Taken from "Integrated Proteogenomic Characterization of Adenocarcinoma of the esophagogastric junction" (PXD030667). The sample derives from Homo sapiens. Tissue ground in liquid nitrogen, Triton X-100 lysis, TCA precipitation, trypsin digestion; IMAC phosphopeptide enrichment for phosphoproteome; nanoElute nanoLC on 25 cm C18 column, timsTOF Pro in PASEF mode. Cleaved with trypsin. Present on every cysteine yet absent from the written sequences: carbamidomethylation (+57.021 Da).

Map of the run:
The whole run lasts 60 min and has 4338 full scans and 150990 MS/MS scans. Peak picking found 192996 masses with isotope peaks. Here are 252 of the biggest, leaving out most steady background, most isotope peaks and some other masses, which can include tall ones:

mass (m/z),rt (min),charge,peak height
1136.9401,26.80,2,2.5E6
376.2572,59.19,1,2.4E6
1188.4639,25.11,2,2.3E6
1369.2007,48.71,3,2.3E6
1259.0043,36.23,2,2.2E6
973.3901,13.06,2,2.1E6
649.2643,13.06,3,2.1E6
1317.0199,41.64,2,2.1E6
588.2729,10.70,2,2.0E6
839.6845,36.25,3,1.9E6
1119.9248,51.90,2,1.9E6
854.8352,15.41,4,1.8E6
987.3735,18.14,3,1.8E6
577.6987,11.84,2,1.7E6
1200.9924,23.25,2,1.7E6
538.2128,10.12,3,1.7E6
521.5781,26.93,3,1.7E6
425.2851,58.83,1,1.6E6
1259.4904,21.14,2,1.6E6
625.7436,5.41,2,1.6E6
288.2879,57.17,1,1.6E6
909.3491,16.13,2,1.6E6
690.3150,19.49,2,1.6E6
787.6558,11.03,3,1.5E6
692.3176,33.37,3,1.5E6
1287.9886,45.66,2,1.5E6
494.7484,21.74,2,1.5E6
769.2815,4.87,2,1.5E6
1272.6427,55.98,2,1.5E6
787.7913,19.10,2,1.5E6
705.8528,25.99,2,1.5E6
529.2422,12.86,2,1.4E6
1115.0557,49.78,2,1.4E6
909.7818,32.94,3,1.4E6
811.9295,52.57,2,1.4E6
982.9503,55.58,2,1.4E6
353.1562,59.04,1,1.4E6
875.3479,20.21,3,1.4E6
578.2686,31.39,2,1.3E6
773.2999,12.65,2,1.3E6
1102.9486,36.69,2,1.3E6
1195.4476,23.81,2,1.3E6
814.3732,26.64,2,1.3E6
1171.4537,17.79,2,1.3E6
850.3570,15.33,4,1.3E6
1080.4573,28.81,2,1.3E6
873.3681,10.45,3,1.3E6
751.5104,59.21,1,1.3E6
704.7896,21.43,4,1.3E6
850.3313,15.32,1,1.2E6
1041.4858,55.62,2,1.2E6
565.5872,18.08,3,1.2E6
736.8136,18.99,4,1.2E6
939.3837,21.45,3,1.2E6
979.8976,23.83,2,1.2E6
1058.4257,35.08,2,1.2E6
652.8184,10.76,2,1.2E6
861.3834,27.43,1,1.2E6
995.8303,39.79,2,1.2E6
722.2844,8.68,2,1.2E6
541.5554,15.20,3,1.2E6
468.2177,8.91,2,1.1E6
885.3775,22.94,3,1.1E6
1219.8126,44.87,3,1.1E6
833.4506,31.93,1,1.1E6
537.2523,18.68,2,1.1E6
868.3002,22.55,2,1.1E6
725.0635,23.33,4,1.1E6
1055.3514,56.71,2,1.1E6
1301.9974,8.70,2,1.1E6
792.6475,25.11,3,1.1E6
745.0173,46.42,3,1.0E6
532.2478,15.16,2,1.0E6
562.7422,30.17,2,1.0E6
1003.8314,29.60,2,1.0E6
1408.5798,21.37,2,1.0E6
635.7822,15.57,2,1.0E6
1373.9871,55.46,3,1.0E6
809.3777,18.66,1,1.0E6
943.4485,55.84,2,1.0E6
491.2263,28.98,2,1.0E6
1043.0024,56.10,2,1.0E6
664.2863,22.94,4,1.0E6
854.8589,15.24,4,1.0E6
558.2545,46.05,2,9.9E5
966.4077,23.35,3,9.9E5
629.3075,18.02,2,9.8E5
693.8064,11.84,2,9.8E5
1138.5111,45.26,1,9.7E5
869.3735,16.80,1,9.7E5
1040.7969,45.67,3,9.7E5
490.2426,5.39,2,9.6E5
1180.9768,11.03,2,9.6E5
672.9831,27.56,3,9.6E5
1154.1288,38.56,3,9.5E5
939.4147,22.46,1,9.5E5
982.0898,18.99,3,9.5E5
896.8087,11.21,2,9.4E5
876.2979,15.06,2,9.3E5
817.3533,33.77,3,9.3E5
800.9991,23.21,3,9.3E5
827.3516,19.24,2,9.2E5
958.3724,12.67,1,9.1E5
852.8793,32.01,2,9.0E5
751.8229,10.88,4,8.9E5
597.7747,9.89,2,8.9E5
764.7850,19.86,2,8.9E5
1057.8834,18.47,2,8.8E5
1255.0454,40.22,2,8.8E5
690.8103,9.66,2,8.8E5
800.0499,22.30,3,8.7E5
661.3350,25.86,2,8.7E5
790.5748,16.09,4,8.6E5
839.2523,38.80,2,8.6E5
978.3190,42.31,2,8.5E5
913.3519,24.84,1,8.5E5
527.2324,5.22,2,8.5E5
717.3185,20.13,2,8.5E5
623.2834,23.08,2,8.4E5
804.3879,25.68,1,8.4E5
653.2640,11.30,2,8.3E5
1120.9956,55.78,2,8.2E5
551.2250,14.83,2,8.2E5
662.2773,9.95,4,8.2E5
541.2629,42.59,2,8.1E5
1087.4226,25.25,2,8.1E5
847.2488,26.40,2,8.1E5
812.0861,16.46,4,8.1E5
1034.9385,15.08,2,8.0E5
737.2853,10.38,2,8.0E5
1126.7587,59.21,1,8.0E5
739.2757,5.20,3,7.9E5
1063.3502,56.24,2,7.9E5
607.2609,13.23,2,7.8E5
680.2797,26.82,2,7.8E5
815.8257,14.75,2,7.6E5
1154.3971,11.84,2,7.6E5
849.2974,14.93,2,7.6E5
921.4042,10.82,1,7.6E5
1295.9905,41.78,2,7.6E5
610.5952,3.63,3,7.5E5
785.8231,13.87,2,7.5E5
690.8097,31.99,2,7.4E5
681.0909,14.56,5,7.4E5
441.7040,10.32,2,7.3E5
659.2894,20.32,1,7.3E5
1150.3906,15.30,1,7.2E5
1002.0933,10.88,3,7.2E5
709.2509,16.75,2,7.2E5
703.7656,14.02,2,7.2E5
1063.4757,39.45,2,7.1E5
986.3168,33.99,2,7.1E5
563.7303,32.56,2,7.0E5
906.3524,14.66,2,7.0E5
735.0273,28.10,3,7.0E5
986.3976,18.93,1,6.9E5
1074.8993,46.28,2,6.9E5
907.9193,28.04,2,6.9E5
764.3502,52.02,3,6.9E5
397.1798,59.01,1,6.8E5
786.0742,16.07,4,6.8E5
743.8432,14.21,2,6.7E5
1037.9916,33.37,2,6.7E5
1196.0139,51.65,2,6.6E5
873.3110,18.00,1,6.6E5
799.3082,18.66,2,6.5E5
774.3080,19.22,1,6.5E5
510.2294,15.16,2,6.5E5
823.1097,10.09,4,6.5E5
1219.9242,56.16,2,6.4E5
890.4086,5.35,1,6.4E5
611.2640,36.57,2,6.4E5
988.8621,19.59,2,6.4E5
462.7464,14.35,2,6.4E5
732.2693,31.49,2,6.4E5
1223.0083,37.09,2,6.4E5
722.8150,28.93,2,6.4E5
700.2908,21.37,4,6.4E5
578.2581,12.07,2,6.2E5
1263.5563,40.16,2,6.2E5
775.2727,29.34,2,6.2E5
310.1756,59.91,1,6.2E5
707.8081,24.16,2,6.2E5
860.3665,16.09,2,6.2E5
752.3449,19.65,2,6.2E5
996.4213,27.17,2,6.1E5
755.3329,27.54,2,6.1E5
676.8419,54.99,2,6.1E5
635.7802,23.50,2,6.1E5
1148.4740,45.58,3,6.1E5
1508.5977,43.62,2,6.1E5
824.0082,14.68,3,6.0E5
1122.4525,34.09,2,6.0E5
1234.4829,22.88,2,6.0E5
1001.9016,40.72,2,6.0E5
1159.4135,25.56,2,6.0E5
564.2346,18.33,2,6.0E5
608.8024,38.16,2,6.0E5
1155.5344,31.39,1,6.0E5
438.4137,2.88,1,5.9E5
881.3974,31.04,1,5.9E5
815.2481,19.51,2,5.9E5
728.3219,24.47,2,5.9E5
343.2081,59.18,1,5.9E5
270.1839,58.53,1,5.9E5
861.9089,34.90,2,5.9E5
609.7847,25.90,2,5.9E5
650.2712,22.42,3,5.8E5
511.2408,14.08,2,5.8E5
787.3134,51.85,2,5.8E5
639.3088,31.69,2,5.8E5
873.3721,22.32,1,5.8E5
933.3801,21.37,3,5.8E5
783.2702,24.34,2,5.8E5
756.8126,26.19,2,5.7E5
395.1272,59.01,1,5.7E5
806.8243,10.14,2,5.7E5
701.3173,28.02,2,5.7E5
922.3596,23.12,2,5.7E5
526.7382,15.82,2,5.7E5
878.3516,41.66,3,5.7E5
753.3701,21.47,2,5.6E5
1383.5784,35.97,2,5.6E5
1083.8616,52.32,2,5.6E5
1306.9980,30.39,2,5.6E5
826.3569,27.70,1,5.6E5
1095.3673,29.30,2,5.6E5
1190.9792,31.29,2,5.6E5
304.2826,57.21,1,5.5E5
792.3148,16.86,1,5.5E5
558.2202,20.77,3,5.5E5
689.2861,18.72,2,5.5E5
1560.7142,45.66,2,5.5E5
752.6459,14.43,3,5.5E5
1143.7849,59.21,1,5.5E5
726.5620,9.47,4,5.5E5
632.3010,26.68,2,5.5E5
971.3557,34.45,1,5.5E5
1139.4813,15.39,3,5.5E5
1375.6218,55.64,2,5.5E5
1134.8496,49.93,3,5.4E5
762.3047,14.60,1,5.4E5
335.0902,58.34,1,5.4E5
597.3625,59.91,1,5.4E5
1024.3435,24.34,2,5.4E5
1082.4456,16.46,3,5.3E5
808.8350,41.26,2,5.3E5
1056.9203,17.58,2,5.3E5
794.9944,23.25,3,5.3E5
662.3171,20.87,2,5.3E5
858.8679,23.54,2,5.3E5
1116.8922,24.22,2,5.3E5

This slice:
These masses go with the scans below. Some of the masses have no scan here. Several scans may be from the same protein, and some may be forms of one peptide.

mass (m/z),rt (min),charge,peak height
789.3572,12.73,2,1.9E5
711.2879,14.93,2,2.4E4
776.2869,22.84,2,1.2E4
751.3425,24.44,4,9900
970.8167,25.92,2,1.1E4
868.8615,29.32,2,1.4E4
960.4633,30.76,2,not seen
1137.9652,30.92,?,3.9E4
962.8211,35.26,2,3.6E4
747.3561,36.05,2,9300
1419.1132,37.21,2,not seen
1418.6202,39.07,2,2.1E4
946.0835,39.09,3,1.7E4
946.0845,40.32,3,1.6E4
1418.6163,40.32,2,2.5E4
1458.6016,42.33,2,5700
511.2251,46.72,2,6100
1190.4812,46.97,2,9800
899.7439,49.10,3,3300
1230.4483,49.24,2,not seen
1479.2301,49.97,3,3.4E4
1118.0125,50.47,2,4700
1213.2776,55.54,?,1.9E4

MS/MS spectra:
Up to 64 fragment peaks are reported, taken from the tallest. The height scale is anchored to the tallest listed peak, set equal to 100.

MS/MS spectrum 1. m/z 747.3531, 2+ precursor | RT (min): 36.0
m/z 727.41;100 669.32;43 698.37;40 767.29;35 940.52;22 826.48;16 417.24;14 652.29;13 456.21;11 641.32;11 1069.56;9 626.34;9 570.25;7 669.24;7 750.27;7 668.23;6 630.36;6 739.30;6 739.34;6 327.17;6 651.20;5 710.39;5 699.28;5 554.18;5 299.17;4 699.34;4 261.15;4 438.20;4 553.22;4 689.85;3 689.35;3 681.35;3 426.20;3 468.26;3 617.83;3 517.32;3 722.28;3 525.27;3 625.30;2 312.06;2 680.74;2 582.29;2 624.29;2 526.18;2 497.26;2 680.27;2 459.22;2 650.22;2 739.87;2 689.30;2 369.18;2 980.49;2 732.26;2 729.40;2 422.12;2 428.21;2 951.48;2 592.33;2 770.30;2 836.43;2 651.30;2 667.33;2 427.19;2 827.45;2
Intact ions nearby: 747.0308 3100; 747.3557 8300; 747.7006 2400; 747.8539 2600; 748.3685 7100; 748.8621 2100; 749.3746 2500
Fragment annotation:
y_2 261.15
b_3 312.06
b_4-H3PO4 327.17
y_4 417.24
b_5-H3PO4 456.21
b_5 554.18
b_6-H3PO4 570.25
y_12-H3PO4^2+ 626.34
y_6 630.36
b_6-H2O 650.22
b_6-NH3 651.20
b_6 668.23
b_7-H3PO4 669.32
p-H3PO4^2+ 698.37
y_7-NH3 710.39
y_7 727.41
a_7 739.30
b_7-NH3 750.27
b_7 767.29
y_8 826.48
y_9 940.52
y_10 1069.56
Possible identities:
1. SGS[Phospho]LENVPNVGVNK, fairly high
2. S[Phospho]GSLENVPNVGVNK, very low
Too few site-determining ions to place the modification firmly.
From: Biliverdin reductase A (BLVRA, P53004)

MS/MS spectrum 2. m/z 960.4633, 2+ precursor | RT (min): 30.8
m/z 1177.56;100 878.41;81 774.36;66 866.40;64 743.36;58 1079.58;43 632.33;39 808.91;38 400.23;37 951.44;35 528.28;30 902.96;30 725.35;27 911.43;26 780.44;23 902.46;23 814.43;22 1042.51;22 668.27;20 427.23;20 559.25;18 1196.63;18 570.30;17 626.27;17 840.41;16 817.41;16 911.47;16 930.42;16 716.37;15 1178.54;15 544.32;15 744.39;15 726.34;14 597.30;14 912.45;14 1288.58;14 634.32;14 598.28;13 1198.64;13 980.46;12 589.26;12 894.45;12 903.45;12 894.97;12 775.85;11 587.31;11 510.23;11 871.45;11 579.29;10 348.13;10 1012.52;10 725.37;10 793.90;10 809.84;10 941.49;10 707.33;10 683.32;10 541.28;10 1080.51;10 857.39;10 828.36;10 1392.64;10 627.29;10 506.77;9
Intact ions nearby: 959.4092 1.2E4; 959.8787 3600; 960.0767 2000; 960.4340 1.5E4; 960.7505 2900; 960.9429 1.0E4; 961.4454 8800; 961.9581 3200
Fragment annotation:
y_3 400.23
b_5 427.23
b_6 528.28
y_5-H3PO4 570.30
b_7-H2O 597.30
b_7-NH3 598.28
y_5 668.27
b_8-H2O 725.35
b_8-NH3 726.34
b_8 743.36
y_7-H3PO4 780.44
b_9 840.41
y_7 878.41
p-H3PO4^2+ 911.47
b_10 941.49
b_11 1042.51
y_10-H3PO4 1079.58
y_9 1080.51
y_10 1177.56
y_11-NH3 1288.58
y_12 1392.64
Possible identities:
1. LAGGQTSQPTTPLTS[Phospho]PQR, fairly high
2. LAGGQTSQPTTPLT[Phospho]SPQR, very low
Too few site-determining ions to place the modification firmly.
From: Ubiquitin conjugation factor E4 B (UBE4B, O95155)

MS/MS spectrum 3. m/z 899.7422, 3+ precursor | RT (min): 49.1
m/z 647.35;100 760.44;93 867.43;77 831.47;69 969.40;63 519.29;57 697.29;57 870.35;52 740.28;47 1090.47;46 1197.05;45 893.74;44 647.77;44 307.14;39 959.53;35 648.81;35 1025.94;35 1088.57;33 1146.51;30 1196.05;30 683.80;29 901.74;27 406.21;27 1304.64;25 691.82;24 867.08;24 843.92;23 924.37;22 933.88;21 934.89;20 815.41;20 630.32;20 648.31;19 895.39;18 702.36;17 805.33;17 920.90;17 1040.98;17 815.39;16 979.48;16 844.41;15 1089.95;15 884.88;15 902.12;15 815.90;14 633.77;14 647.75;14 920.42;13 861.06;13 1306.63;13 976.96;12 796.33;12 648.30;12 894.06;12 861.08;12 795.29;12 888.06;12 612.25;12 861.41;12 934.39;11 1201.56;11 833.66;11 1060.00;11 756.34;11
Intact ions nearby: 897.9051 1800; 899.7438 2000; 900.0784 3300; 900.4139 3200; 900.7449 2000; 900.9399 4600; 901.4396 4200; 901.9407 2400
Fragment annotation:
y_2 307.14
y_3 406.21
y_4 519.29
y_5-NH3 630.32
y_5 647.35
b_12^2+ 647.77
b_13-H3PO4^2+ 648.31
b_14-H3PO4^2+ 691.82
b_13^2+ 697.29
y_12^2+ 702.36
b_6 740.28
b_15-H3PO4^2+ 756.34
y_6 760.44
b_15-H2O^2+ 796.33
b_15^2+ 805.33
y_14^2+ 815.41
y_7 831.47
y_15^2+ 843.92
p-H3PO4^3+ 867.08
b_17-H3PO4^2+ 884.88
p-H2O^3+ 893.74
b_18-H3PO4^2+ 920.42
b_8 924.37
b_17^2+ 933.88
y_8 959.53
b_18^2+ 969.40
b_19-H3PO4^2+ 976.96
y_18^2+ 979.48
b_19^2+ 1025.94
b_20-H3PO4^2+ 1040.98
y_9 1088.57
b_21^2+ 1146.51
b_22^2+ 1196.05
y_11 1304.64
Possible identities:
1. S[Phospho]LSDKEPSSGPEVSEEQALQLVCK, low
2. SLS[Phospho]DKEPSSGPEVSEEQALQLVCK, low
Too few site-determining ions to place the modification firmly.
From: Ubiquitin conjugation factor E4 B (UBE4B, O95155)

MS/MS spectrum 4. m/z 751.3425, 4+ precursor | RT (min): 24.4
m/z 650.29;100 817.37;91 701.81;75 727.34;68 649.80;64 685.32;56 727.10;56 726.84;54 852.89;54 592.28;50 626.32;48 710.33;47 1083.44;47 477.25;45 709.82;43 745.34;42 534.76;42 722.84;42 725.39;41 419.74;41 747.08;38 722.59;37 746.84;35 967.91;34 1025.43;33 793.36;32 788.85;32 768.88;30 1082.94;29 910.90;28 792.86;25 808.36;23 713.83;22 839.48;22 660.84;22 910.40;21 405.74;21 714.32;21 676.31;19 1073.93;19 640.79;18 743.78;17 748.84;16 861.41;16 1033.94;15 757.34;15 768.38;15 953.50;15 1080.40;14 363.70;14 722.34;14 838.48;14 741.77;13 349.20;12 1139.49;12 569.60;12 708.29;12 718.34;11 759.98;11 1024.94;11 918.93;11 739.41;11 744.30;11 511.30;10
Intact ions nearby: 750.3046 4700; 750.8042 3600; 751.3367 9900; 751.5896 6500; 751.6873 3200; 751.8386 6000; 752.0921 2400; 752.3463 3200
Fragment annotation:
b_7^2+ 419.74
b_8^2+ 477.25
b_4 511.30
b_9^2+ 534.76
b_10^2+ 592.28
b_5 626.32
b_11-H2O^2+ 640.79
b_11^2+ 649.80
b_11^2+ M+1 650.29
y_12-H3PO4^2+ 660.84
b_12-H2O^2+ 676.31
b_12^2+ 685.32
y_12^2+ 709.82
y_12^2+ M+1 710.33
b_13^2+ 713.83
b_6 725.39
p-H3PO4^4+ 726.84
p-H3PO4^4+ M+1 727.10
p-H3PO4^4+ M+2 727.34
y_13^2+ 745.34
p-H2O^4+ 746.84
p-NH3^4+ 747.08
b_14-NH3^2+ 748.84
b_14^2+ 757.34
y_21^3+ 759.98
y_15-H3PO4^2+ 768.38
y_14^2+ 788.85
b_15^2+ 792.86
b_15^2+ M+1 793.36
y_7-H2O 808.36
y_15^2+ 817.37
b_7 838.48
y_16^2+ 852.89
y_17-H3PO4^2+ 861.41
y_17^2+ 910.40
y_17^2+ M+1 910.90
y_18-H3PO4^2+ 918.93
b_8 953.50
y_18^2+ 967.91
y_19^2+ 1025.43
y_20-H3PO4^2+ 1033.94
y_20-H2O^2+ 1073.93
y_9 1080.40
y_20^2+ 1082.94
y_20^2+ M+1 1083.44
y_21^2+ 1139.49
Possible identities:
1. RKPEDVLDDDDAGSAPLKS[Phospho]SGQHQNDK, low
2. RKPEDVLDDDDAGSAPLKSS[Phospho]GQHQNDK, low
Too few site-determining ions to place the modification firmly.
From: Basigin (BSG, P35613)

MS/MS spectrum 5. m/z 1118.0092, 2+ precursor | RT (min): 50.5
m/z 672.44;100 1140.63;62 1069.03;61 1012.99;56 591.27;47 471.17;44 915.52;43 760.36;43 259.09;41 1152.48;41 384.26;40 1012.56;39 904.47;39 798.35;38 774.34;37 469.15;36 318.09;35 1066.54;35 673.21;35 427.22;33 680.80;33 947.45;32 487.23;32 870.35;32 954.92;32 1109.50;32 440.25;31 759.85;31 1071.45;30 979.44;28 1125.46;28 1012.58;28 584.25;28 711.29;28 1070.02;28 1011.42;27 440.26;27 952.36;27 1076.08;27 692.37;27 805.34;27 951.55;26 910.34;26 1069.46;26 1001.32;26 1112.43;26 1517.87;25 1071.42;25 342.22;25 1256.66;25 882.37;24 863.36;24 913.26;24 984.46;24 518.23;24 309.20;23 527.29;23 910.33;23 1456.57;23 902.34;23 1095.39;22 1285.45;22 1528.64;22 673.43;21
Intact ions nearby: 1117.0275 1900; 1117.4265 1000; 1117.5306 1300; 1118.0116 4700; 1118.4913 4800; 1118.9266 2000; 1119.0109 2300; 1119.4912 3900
Fragment annotation:
y_3-NH3 384.26
b_4 427.22
y_6 672.44
b_9-H3PO4 882.37
y_9 915.52
y_10 1012.58
p-H3PO4^2+ 1069.03
b_10 1095.39
p-NH3^2+ 1109.50
b_11-H3PO4 1125.46
y_11 1140.63
Possible identities:
1. LPTDAS[Phospho]EDADQPAGDSAILLR, fairly high
From: Coiled-coil domain-containing protein 22 (CCDC22, O60826)

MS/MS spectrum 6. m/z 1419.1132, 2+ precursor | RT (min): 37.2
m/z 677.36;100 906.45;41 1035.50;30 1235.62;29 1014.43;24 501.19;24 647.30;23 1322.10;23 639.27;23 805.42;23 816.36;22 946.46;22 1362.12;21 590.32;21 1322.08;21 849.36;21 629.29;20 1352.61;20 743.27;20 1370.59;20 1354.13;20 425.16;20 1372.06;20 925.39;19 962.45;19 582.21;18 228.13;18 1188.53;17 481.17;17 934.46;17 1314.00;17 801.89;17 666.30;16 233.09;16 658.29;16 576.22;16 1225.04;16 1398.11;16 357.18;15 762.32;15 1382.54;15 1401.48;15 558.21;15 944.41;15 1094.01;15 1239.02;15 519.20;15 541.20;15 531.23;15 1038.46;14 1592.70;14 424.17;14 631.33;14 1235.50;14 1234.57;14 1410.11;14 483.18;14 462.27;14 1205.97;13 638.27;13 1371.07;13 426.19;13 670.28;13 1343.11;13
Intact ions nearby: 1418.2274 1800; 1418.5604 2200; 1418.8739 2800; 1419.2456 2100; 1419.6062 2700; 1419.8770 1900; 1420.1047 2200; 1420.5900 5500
Fragment annotation:
y_4 462.27
b_5-H2O 501.19
b_5 519.20
b_6-H2O 558.21
b_6 576.22
y_5 590.32
y_6 677.36
b_8 762.32
y_15-H3PO4^2+ 801.89
y_7 805.42
b_9 849.36
y_8 906.45
b_10 962.45
y_9 1035.50
y_11 1235.62
b_14-H2O 1382.54
p-NH3^2+ 1410.11
Possible identities:
1. SQSSEGVSSLSSS[Phospho]PSNSLETQSQSLSR at M+1, low
2. SQSSEGVSSLS[Phospho]SSPSN[Deamidated]SLETQSQSLSR, very low
3. SQSSEGVSSLSS[Phospho]SPSNSLETQSQSLSR at M+1, very low
4. SQSSEGVSSLSSSPS[Phospho]NSLETQSQSLSR at M+1, very low
From: Ubiquitin conjugation factor E4 B (UBE4B, O95155)

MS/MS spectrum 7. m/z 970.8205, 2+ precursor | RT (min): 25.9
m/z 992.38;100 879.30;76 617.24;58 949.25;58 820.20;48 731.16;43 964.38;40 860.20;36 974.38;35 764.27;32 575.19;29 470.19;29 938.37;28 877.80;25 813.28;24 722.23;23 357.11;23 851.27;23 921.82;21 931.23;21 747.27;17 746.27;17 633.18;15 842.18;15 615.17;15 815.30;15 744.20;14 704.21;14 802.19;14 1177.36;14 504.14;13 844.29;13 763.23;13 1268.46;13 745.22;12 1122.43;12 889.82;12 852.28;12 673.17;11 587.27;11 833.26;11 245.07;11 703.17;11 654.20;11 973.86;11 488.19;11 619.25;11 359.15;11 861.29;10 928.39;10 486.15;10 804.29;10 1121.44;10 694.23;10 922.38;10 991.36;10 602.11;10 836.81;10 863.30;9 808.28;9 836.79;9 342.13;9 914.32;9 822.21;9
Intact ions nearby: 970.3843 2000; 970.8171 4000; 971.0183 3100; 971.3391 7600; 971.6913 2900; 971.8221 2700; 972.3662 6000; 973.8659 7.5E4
Fragment annotation:
DE internal 245.07
b_4 359.15
b_5-H2O 470.19
b_5 488.19
y_6-H3PO4 575.19
b_6 617.24
y_6 673.17
y_7-H3PO4 722.23
b_7-H2O 746.27
b_7 764.27
y_7-H2O 802.19
b_8-CH4SO 815.30
y_7 820.20
y_8-H3PO4 851.27
b_8-H2O 861.29
b_8 879.30
p-H3PO4^2+ 921.82
b_9-CH4SO 928.39
y_8-H2O 931.23
y_8 949.25
b_9-H2O 974.38
b_9 992.38
b_10 1121.44
b_10 M+1 1122.43
y_10 1177.36
b_11 1268.46
Possible identities:
1. AADTEEM[Oxidation]DIEM[Oxidation]DS[Phospho]GDEA, high
From: Methyl-CpG-binding domain protein 2 (MBD2, Q9UBB5)

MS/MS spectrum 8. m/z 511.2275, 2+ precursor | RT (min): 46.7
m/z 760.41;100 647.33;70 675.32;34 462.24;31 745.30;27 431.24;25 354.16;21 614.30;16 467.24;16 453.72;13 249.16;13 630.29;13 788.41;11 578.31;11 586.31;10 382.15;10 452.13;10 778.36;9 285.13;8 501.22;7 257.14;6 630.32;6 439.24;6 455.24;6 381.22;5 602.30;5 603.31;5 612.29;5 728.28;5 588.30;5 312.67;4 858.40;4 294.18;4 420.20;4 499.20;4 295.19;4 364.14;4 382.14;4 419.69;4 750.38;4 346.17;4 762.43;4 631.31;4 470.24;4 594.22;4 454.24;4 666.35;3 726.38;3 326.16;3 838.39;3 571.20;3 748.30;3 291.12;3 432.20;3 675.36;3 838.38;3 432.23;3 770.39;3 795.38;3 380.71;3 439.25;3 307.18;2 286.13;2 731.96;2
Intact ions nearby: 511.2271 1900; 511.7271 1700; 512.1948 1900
Fragment annotation:
a_2 249.16
FH internal 285.13
y_2 294.18
b_3-H3PO4 346.17
y_6-H3PO4^2+ 380.71
y_3 431.24
p-H3PO4^2+ 462.24
y_4 578.31
b_5-H3PO4 630.29
y_5-H3PO4 647.33
b_5 728.28
y_5 745.30
y_6-H3PO4 760.41
y_6 858.40
Possible identities:
1. YLS[Phospho]FHFK, high
From: Biliverdin reductase A (BLVRA, P53004)

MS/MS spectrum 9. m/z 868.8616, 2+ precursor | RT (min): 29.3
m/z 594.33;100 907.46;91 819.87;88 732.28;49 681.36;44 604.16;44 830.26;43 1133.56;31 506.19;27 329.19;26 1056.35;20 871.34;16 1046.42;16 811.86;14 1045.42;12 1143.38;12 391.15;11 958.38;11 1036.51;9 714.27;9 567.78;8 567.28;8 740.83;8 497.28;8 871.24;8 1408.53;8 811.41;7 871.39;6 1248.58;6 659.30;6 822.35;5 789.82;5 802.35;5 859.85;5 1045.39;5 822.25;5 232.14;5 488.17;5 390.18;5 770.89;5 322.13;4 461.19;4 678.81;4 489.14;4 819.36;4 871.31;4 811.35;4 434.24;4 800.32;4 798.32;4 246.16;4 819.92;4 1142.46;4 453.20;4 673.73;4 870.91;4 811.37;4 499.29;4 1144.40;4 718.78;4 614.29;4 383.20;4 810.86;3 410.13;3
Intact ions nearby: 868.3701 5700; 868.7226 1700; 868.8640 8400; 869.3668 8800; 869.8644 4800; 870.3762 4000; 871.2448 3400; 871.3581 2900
Fragment annotation:
y_2 232.14
y_3 329.19
y_4-NH3 383.20
PEPE internal 453.20
b_4 489.14
y_5 497.28
b_5-H3PO4 506.19
y_11^2+ 567.28
y_11^2+ M+1 567.78
y_6 594.33
b_5 604.16
y_13-H3PO4^2+ 659.30
y_7 681.36
b_7-H3PO4 732.28
y_14-H3PO4^2+ 740.83
y_14^2+ 789.82
p-H3PO4^2+ 819.87
b_7 830.26
p-H2O^2+ 859.85
y_9 907.46
b_9-H3PO4 958.38
y_10 1036.51
b_9 1056.35
y_11 1133.56
b_11-H3PO4 1142.46
b_10 1143.38
y_12 1248.58
b_13 1408.53
Possible identities:
1. TGYS[Phospho]DPEPESPPAPGR, high
From: Lipase maturation factor 1 (LMF1, Q96S06)

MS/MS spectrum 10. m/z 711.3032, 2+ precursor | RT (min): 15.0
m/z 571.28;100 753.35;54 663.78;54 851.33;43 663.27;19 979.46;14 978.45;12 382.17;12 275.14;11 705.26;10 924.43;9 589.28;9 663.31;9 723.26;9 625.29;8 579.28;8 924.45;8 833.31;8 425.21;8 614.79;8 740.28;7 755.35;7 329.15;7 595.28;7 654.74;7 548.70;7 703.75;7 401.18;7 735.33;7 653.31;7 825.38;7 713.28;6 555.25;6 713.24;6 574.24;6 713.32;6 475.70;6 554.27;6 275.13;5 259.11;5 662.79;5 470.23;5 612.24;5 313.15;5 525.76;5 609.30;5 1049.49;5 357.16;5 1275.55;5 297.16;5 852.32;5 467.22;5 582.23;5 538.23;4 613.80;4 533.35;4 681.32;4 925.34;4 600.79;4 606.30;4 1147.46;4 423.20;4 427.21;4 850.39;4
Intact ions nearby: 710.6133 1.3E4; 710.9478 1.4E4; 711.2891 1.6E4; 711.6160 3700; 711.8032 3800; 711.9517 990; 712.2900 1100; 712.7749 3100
Fragment annotation:
y_2 275.14
b_4-H2O 313.15
y_3-NH3 329.15
QPQA internal 425.21
y_5 571.28
PQQPQ internal 579.28
b_7-H3PO4 625.29
b_7-H2O 705.26
b_7 723.26
b_8-H3PO4 753.35
b_8-H2O 833.31
b_9-H3PO4 850.39
b_8 851.33
y_8 924.45
b_10-H3PO4 978.45
b_10-H3PO4 M+1 979.46
b_11-H3PO4 1049.49
b_11 1147.46
b_12 1275.55
Possible identities:
1. SATAS[Phospho]PQQPQAQQ, medium
2. S[Phospho]ATASPQQPQAQQ, very low
3. SAT[Phospho]ASPQQPQAQQ, very low
Too few site-determining ions to place the modification firmly.
From: Isoform 5 of Sorbin and SH3 domain-containing protein 1 (SORBS1, Q9BX66-5) (or a close relative)

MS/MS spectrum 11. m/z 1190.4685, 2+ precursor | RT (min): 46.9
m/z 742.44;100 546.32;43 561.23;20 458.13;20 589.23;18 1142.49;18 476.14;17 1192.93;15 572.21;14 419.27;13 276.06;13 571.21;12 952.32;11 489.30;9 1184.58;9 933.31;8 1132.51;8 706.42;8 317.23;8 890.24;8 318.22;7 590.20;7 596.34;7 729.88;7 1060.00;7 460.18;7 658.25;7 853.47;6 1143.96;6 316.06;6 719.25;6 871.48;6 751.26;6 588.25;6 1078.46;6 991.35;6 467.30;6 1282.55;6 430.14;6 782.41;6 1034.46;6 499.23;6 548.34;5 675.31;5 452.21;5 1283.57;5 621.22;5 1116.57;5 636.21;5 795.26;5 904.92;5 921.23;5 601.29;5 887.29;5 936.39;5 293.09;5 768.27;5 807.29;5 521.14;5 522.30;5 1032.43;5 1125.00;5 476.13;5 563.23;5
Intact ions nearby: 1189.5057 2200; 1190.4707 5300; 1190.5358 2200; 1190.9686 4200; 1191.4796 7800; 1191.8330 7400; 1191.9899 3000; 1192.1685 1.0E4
Fragment annotation:
CD internal 276.06
b_4-H2O 458.13
ACDL internal 460.18
b_4 476.14
y_5 489.30
y_6 546.32
a_5 561.23
b_5-H2O 571.21
b_5 589.23
y_8 742.44
y_9-H2O 853.47
y_9 871.48
b_8-H2O 933.31
y_12-H3PO4 1184.58
y_12 1282.55
Possible identities:
1. EACDLCSDFS[Phospho]DEEPVGATGIK, fairly high
From: DNA excision repair protein ERCC-6-like 2 (ERCC6L2, Q5T890)

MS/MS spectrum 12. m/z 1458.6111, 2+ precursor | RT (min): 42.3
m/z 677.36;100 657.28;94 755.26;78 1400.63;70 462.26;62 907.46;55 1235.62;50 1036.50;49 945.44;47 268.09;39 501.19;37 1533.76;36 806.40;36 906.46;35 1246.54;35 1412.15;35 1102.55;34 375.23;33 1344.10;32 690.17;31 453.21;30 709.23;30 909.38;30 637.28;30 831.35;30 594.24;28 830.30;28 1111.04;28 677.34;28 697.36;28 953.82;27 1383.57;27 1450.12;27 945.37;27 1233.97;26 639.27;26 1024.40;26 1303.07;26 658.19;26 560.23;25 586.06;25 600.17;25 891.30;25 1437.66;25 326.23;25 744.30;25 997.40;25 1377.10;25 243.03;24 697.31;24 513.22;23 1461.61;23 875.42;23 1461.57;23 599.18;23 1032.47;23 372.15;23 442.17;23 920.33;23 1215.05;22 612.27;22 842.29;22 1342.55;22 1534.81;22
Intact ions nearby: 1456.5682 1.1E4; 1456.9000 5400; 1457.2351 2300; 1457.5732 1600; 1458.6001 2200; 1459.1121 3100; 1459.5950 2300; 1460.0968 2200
Fragment annotation:
b_4-H3PO4 372.15
y_3 375.23
y_4 462.26
b_5-H3PO4 501.19
b_5 599.18
b_7-H3PO4 657.28
y_6 677.36
b_7 755.26
b_9-H3PO4 831.35
b_8 842.29
y_8 906.46
b_10-H2O 1024.40
y_23-H2O^2+ 1215.05
y_11 1235.62
p-NH3^2+ 1450.12
y_14 1533.76
Possible identities:
1. S[Phospho]QSSEGVSSLSSS[Phospho]PSNSLETQSQSLSR, low
2. S[Phospho]QSSEGVSSLS[Phospho]SSPSNSLETQSQSLSR, very low
3. S[Phospho]QSSEGVSSLSS[Phospho]SPSNSLETQSQSLSR, very low
4. SQSS[Phospho]EGVSSLSSS[Phospho]PSNSLETQSQSLSR, very low
Too few site-determining ions to place the modification firmly.
From: Ubiquitin conjugation factor E4 B (UBE4B, O95155), if the peptide is right

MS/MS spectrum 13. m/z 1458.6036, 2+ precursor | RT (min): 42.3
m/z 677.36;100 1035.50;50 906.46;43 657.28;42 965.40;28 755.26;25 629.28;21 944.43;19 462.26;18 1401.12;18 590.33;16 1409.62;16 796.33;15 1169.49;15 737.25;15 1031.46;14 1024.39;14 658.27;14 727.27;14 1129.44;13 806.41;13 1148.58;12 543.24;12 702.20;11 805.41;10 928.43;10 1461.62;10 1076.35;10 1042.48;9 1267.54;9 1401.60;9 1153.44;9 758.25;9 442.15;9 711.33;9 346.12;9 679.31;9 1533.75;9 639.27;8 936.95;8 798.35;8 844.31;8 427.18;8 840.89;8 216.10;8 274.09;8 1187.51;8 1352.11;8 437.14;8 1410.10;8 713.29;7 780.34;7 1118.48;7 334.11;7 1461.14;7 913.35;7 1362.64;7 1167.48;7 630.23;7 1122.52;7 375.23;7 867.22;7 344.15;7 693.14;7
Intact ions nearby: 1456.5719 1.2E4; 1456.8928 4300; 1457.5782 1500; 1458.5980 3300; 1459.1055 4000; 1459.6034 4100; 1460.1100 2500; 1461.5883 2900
Fragment annotation:
QSQ internal 344.15
y_4 462.26
y_5 590.33
b_7-H3PO4 657.28
y_6 677.36
b_7-H2O 737.25
b_7 755.26
y_7 805.41
y_8 906.46
b_10-H3PO4 944.43
b_10-H2O 1024.39
b_11-H3PO4 1031.46
y_9 1035.50
b_12-H3PO4 1118.48
y_21-NH3^2+ 1122.52
b_11 1129.44
y_10 1148.58
p-H3PO4^2+ 1409.62
y_14 1533.75
Possible identities:
1. S[Phospho]QSSEGVSSLSSS[Phospho]PSNSLETQSQSLSR, low
2. SQSS[Phospho]EGVSSLSSS[Phospho]PSNSLETQSQSLSR, very low
3. SQS[Phospho]SEGVSSLSSS[Phospho]PSNSLETQSQSLSR, very low
4. S[Phospho]QSSEGVSSLSS[Phospho]SPSNSLETQSQSLSR, very low
Too few site-determining ions to place the modification firmly.
From: Ubiquitin conjugation factor E4 B (UBE4B, O95155), if the peptide is right

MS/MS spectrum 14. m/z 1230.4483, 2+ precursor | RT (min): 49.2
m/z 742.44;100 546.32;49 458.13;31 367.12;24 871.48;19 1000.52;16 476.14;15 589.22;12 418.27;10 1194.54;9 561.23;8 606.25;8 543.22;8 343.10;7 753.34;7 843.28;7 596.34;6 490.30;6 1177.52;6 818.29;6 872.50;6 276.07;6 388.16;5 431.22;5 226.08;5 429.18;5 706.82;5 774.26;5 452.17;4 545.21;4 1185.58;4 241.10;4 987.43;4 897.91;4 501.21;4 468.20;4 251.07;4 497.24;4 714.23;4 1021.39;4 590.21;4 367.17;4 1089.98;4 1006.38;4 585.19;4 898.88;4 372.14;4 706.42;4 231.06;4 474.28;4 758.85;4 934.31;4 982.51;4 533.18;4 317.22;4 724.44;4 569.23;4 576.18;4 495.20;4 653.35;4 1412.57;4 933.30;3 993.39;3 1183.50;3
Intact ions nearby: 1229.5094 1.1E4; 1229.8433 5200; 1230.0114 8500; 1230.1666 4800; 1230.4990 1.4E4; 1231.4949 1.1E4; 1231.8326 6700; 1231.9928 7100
Against scan 11, this peptide measures about 79.96 Da heavier. Shared peaks include scan 11's b_4, b_5, y_6, y_8 and y_9.
Fragment annotation:
y_3 317.22
b_3-H2O 343.10
y_4 418.27
b_4-H2O 458.13
b_4 476.14
y_6 546.32
b_5 589.22
y_8-H2O 724.44
y_8 742.44
b_7-H3PO4 818.29
y_9 871.48
b_8-H3PO4 933.30
y_10-H2O 982.51
y_10 1000.52
Possible identities:
1. EACDLCS[Phospho]DFS[Phospho]DEEPVGATGIK, high
From: DNA excision repair protein ERCC-6-like 2 (ERCC6L2, Q5T890)

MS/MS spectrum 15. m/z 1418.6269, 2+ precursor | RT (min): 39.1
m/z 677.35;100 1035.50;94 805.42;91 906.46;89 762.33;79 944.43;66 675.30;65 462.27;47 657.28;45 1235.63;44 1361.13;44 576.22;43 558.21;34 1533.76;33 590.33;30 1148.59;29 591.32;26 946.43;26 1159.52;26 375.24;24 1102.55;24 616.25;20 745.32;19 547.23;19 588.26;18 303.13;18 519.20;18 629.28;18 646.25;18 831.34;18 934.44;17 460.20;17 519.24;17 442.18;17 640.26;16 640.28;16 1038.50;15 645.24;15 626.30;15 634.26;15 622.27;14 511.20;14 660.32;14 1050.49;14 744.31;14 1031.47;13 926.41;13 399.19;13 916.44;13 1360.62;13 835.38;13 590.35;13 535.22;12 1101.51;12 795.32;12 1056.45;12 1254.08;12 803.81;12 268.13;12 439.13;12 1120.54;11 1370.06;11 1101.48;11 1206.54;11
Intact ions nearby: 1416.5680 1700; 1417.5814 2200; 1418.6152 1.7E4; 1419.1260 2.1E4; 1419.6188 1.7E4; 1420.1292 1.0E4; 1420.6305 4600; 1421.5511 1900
Fragment annotation:
b_3 303.13
y_3 375.24
y_4 462.27
b_5 519.20
b_6-H2O 558.21
b_6 576.22
y_5 590.33
b_7-H2O 657.28
b_7 675.30
y_6 677.35
b_8-H2O 744.31
b_8 762.33
y_7 805.42
b_9-H3PO4 831.34
y_8 906.46
b_10-H3PO4 944.43
b_11-H3PO4 1031.47
y_9 1035.50
y_10 1148.59
y_22^2+ 1159.52
y_11 1235.63
y_14 1533.76
Possible identities:
1. SQSSEGVSS[Phospho]LSSSPSNSLETQSQSLSR, low
2. SQSSEGVSSLSSS[Phospho]PSNSLETQSQSLSR, very low
3. SQSSEGVSSLS[Phospho]SSPSNSLETQSQSLSR, very low
4. SQSSEGVSSLSS[Phospho]SPSNSLETQSQSLSR, very low
Too few site-determining ions to place the modification firmly.
From: Ubiquitin conjugation factor E4 B (UBE4B, O95155)

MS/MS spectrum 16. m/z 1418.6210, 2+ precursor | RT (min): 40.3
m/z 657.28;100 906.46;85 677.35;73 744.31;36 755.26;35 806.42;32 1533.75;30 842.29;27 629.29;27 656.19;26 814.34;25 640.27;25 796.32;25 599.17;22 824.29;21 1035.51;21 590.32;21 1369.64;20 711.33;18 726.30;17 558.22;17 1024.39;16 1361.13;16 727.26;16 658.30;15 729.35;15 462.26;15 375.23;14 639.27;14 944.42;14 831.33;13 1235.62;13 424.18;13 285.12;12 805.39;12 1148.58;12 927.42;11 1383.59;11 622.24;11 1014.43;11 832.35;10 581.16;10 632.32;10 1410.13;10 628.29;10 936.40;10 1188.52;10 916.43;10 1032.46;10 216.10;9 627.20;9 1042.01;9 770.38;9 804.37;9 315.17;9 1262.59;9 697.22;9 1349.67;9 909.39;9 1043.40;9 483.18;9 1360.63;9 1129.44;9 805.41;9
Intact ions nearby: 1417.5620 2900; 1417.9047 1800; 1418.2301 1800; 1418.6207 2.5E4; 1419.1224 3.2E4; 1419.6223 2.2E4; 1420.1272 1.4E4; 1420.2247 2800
Fragment annotation:
b_2 216.10
b_3-H3PO4 285.12
NSL internal 315.17
y_3 375.23
y_4 462.26
b_6-H3PO4 558.22
b_5-H2O 581.16
y_5 590.32
b_5 599.17
PSNSLE internal 628.29
b_6 656.19
b_7-H3PO4 657.28
y_6 677.35
a_7 727.26
b_8-H3PO4 744.31
b_7 755.26
y_7 805.41
b_8-H2O 824.29
b_8 842.29
y_8 906.46
b_10-H3PO4 944.42
b_10-H2O 1024.39
y_9 1035.51
b_11 1129.44
y_10 1148.58
y_11 1235.62
y_12 1349.67
p-H3PO4^2+ 1369.64
p-NH3^2+ 1410.13
y_14 1533.75
Possible identities:
1. SQS[Phospho]SEGVSSLSSSPSNSLETQSQSLSR, fairly high
2. SQSS[Phospho]EGVSSLSSSPSNSLETQSQSLSR, very low
Too few site-determining ions to place the modification firmly.
From: Ubiquitin conjugation factor E4 B (UBE4B, O95155)

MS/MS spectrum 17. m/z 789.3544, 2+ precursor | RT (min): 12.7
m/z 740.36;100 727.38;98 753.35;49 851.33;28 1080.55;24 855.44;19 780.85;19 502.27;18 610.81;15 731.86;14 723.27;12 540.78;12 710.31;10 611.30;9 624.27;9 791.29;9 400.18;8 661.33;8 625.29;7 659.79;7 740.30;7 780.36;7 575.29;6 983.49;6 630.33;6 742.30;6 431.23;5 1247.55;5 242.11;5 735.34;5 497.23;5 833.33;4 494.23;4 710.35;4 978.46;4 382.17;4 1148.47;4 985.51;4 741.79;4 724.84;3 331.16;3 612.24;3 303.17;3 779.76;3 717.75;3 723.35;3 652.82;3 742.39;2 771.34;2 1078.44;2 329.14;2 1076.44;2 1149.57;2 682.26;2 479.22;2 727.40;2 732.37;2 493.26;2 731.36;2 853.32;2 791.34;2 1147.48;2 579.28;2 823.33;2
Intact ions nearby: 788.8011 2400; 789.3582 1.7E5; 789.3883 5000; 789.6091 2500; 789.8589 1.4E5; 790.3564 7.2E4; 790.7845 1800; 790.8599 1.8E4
Fragment annotation:
b_3-H2O 242.11
y_2 303.17
b_4 331.16
b_5-H3PO4 400.18
y_3 431.23
b_6-H3PO4 497.23
y_4 502.27
y_9^2+ 540.78
y_10-H3PO4^2+ 575.29
PQQPQ internal 579.28
y_11-H3PO4^2+ 610.81
y_10^2+ 624.27
b_7-H3PO4 625.29
y_5 630.33
y_11^2+ 659.79
y_12-H3PO4^2+ 661.33
y_12^2+ 710.31
y_6-NH3 710.35
b_7 723.27
y_6 727.38
p-H3PO4^2+ 740.36
b_8-H3PO4 753.35
p-H2O^2+ 780.36
p-NH3^2+ 780.85
a_8 823.33
b_8-H2O 833.33
b_8 851.33
y_7 855.44
b_10-H3PO4 978.46
y_8 983.49
b_10 1076.44
y_9 1080.55
b_11 1147.48
y_10-H3PO4 1149.57
y_10 1247.55
Possible identities:
1. SATAS[Phospho]PQQPQAQQR, high
From: Isoform 5 of Sorbin and SH3 domain-containing protein 1 (SORBS1, Q9BX66-5) (or a close relative)

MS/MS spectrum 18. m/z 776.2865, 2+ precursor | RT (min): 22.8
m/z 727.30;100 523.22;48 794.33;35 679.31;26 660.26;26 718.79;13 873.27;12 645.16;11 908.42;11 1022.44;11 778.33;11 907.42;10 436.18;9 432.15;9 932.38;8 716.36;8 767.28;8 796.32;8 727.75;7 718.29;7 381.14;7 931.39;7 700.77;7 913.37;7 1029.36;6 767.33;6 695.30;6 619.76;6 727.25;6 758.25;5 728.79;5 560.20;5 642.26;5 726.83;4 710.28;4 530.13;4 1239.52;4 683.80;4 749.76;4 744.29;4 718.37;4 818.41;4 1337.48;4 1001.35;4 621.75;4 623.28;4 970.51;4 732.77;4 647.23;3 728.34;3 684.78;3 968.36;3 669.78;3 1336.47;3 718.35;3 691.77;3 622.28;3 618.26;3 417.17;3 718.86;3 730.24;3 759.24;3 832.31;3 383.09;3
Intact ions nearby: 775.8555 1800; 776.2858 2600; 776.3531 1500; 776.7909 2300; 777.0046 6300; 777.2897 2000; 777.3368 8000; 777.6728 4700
Fragment annotation:
b_3 383.09
b_4-H3PO4 432.15
y_3 436.18
y_4 523.22
b_4 530.13
y_11-H3PO4^2+ 619.76
y_5 622.28
b_5 645.16
b_6-H3PO4 660.26
y_6 679.31
y_12-CH4SO^2+ 700.77
p-H3PO4^2+ 727.30
y_12^2+ 732.77
p-CH4SO^2+ 744.29
b_6 758.25
p-H2O^2+ 767.28
y_7 794.33
b_8-H3PO4 832.31
b_7 873.27
y_8 907.42
y_8 M+1 908.42
b_9-H3PO4 931.39
y_9 1022.44
b_9 1029.36
y_11 1336.47
y_11 M+1 1337.48
Possible identities:
1. SQS[Phospho]M[Oxidation]DIDGVSCEK, high
From: Ubiquitin conjugation factor E4 B (UBE4B, O95155)

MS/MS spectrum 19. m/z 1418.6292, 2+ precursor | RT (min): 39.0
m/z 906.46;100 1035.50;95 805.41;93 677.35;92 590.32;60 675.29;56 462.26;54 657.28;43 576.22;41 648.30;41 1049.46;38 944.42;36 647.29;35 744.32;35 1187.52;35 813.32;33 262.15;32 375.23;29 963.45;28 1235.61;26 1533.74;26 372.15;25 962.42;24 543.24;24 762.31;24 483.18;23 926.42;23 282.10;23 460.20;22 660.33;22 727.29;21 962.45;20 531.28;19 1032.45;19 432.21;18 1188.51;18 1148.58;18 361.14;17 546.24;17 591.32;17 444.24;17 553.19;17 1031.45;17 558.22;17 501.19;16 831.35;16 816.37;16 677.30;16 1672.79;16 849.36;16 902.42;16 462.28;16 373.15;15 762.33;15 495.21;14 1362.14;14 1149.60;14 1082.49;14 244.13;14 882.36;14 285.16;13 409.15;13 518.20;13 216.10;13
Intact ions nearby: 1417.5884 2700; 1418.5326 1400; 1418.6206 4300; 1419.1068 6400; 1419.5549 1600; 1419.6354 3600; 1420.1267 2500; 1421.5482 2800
Same precursor as scan 16. A modification may sit on another residue here, which would move the fragments between the two sites. The peaks in common include that scan's y_5, y_6, y_7, y_8, y_9, y_10, y_11 and y_14.
Fragment annotation:
b_2 216.10
y_2-H2O 244.13
y_2 262.15
b_4-H2O 372.15
y_3 375.23
y_4-H2O 444.24
y_4 462.26
b_5-H2O 501.19
b_6-H2O 558.22
b_6 576.22
y_5 590.32
a_7 647.29
b_7-H2O 657.28
y_6-NH3 660.33
b_7 675.29
y_6 677.35
b_8-H2O 744.32
b_8 762.33
y_7 805.41
b_9-H2O 831.35
b_9 849.36
y_8 906.46
b_10-H2O 944.42
b_10 962.45
b_11-H2O 1031.45
b_11-NH3 1032.45
y_9 1035.50
b_11 1049.46
y_10 1148.58
y_11 1235.61
y_14 1533.74
Possible identities:
1. SQSSEGVSSLSSS[Phospho]PSNSLETQSQSLSR, low
2. SQSSEGVSSLS[Phospho]SSPSNSLETQSQSLSR, very low
3. SQSSEGVSSLSS[Phospho]SPSNSLETQSQSLSR, very low
Too few site-determining ions to place the modification firmly.
From: Ubiquitin conjugation factor E4 B (UBE4B, O95155)

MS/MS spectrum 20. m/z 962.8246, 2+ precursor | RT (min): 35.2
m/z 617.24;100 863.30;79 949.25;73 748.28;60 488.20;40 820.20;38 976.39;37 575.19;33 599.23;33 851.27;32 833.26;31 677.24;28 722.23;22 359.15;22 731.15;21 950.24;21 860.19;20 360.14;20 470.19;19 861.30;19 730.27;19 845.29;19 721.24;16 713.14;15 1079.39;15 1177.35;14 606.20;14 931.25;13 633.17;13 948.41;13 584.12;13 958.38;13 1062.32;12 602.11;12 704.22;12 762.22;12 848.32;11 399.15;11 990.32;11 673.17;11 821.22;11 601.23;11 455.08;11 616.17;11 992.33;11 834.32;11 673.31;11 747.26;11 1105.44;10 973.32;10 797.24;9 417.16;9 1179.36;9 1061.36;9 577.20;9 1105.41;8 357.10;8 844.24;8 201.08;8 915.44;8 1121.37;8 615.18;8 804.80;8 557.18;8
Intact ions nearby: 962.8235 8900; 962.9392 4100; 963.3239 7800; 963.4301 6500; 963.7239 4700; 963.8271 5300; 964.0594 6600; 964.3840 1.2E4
Against scan 7, this peptide measures about 15.99 Da lighter. Recurring here: scan 7's b_4, b_5, b_6, y_6, y_7, y_8 and y_10. Moved by the same mass: that scan's b_7 to 748.28, b_8 to 863.30, b_9 to 976.39, b_10 to 1105.44.
Fragment annotation:
y_2-H2O 201.08
b_4 359.15
TEE internal 360.14
ADTE internal 417.16
DS[Phospho]GD internal 455.08
b_5-H2O 470.19
b_5 488.20
y_6-H3PO4 575.19
b_6-H2O 599.23
b_6 617.24
y_6 673.17
y_7-H3PO4 722.23
b_7-H2O 730.27
b_7 748.28
y_7 820.20
b_8-H2O 845.29
y_8-H3PO4 851.27
b_8 863.30
y_8-H2O 931.25
y_8 949.25
b_9-H2O 958.38
b_9 976.39
y_9 1062.32
y_10-H3PO4 1079.39
b_10 1105.44
y_10 1177.35
Possible identities:
1. AADTEEMDIEM[Oxidation]DS[Phospho]GDEA, high
From: Methyl-CpG-binding domain protein 2 (MBD2, Q9UBB5)

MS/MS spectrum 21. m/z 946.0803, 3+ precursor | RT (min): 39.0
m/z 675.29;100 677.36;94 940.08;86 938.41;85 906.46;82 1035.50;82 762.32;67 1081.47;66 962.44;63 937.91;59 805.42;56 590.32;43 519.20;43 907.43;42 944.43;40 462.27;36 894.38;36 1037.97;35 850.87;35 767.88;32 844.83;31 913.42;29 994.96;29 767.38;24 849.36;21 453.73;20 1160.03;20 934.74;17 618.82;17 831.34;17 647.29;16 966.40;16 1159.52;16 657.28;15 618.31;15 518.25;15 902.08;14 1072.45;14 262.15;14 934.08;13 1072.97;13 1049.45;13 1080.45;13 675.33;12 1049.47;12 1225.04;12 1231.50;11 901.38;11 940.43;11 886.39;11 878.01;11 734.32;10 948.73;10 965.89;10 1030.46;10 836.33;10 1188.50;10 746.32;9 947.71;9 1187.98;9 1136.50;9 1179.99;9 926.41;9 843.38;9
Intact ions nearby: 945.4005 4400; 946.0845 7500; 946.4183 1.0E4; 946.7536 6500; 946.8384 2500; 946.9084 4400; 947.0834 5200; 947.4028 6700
Same neutral mass as scan 16, in a different charge state. A modification may sit on another residue here, which would move the fragments between the two sites. The peaks in common include that scan's y_4, y_5, y_6, y_7, y_8 and y_9.
Fragment annotation:
y_2 262.15
y_8^2+ 453.73
y_4 462.27
y_9^2+ 518.25
b_5 519.20
y_5 590.32
y_11^2+ 618.31
y_11^2+ M+1 618.82
b_7-H2O 657.28
b_7 675.29
y_12^2+ 675.33
y_6 677.36
a_8 734.32
b_8 762.32
y_14^2+ 767.38
y_14^2+ M+1 767.88
y_7 805.42
b_9-H2O 831.34
b_9 849.36
y_15^2+ 850.87
y_16^2+ 894.38
y_8 906.46
p-H3PO4^3+ 913.42
y_17^2+ 937.91
y_17^2+ M+1 938.41
p-H2O^3+ 940.08
b_10-H2O 944.43
b_10 962.44
y_9 1035.50
y_19^2+ 1037.97
b_11 1049.47
y_20-NH3^2+ 1072.97
y_20^2+ 1081.47
b_12 1136.50
y_22^2+ 1159.52
Possible identities:
1. SQSSEGVSSLSSS[Phospho]PSNSLETQSQSLSR, fairly high
From: Ubiquitin conjugation factor E4 B (UBE4B, O95155)

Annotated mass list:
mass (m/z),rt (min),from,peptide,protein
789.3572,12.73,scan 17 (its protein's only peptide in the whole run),SATAS[Phospho]PQQPQAQQR,SORBS1 (or a close relative) (rests on one peptide)
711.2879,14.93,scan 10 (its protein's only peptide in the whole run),SATAS[Phospho]PQQPQAQQ (site uncertain),SORBS1 (or a close relative) (rests on one peptide)
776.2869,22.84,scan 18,SQS[Phospho]M[Oxidation]DIDGVSCEK,UBE4B
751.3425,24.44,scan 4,RKPEDVLDDDDAGSAPLKS[Phospho]SGQHQNDK (site uncertain),BSG
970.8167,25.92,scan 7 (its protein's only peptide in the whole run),AADTEEM[Oxidation]DIEM[Oxidation]DS[Phospho]GDEA,MBD2 (rests on one peptide)
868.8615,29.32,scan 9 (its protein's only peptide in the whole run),TGYS[Phospho]DPEPESPPAPGR,LMF1 (rests on one peptide)
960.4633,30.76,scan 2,LAGGQTSQPTTPLTS[Phospho]PQR (site uncertain),UBE4B
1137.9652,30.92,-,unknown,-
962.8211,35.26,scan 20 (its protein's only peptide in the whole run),AADTEEMDIEM[Oxidation]DS[Phospho]GDEA,MBD2 (rests on one peptide)
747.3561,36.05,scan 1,SGS[Phospho]LENVPNVGVNK (site uncertain),BLVRA
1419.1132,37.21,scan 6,SQSSEGVSSLSSS[Phospho]PSNSLETQSQSLSR at M+1 (modification uncertain),UBE4B
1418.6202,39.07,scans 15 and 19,SQSSEGVSSLSSS[Phospho]PSNSLETQSQSLSR (site uncertain),UBE4B
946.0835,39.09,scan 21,SQSSEGVSSLSSS[Phospho]PSNSLETQSQSLSR,UBE4B
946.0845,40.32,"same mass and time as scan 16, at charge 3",SQS[Phospho]SEGVSSLSSSPSNSLETQSQSLSR (site uncertain),UBE4B
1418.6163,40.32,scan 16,SQS[Phospho]SEGVSSLSSSPSNSLETQSQSLSR (site uncertain),UBE4B
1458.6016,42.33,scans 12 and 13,S[Phospho]QSSEGVSSLSSS[Phospho]PSNSLETQSQSLSR (only a guess),"UBE4B, if the peptide is right"
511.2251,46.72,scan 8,YLS[Phospho]FHFK,BLVRA
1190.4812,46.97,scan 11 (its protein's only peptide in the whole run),EACDLCSDFS[Phospho]DEEPVGATGIK,ERCC6L2 (rests on one peptide)
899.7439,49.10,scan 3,S[Phospho]LSDKEPSSGPEVSEEQALQLVCK (site uncertain),UBE4B
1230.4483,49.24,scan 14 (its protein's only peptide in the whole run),EACDLCS[Phospho]DFS[Phospho]DEEPVGATGIK,ERCC6L2 (rests on one peptide)
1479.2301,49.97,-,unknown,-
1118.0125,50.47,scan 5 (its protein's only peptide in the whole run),LPTDAS[Phospho]EDADQPAGDSAILLR,CCDC22 (rests on one peptide)
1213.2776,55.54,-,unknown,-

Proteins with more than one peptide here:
- Scans 1 and 8: 2 peptides of Biliverdin reductase A (BLVRA, P53004). These scans cover residues 228-248 of its 296 residues.
- Scans 2, 3, 6, 15, 16, 18, 19 and 21: 4 peptides of Ubiquitin conjugation factor E4 B (UBE4B, O95155). These scans cover residues 17-34, 76-115 and 141-164 of its 1302 residues. Scans 12 and 13 may belong here too.
- Scans 10 and 17: 2 peptides of Isoform 5 of Sorbin and SH3 domain-containing protein 1 (SORBS1, Q9BX66-5). These scans cover residues 919-932 of its 1004 residues. Each could also come from a close relative.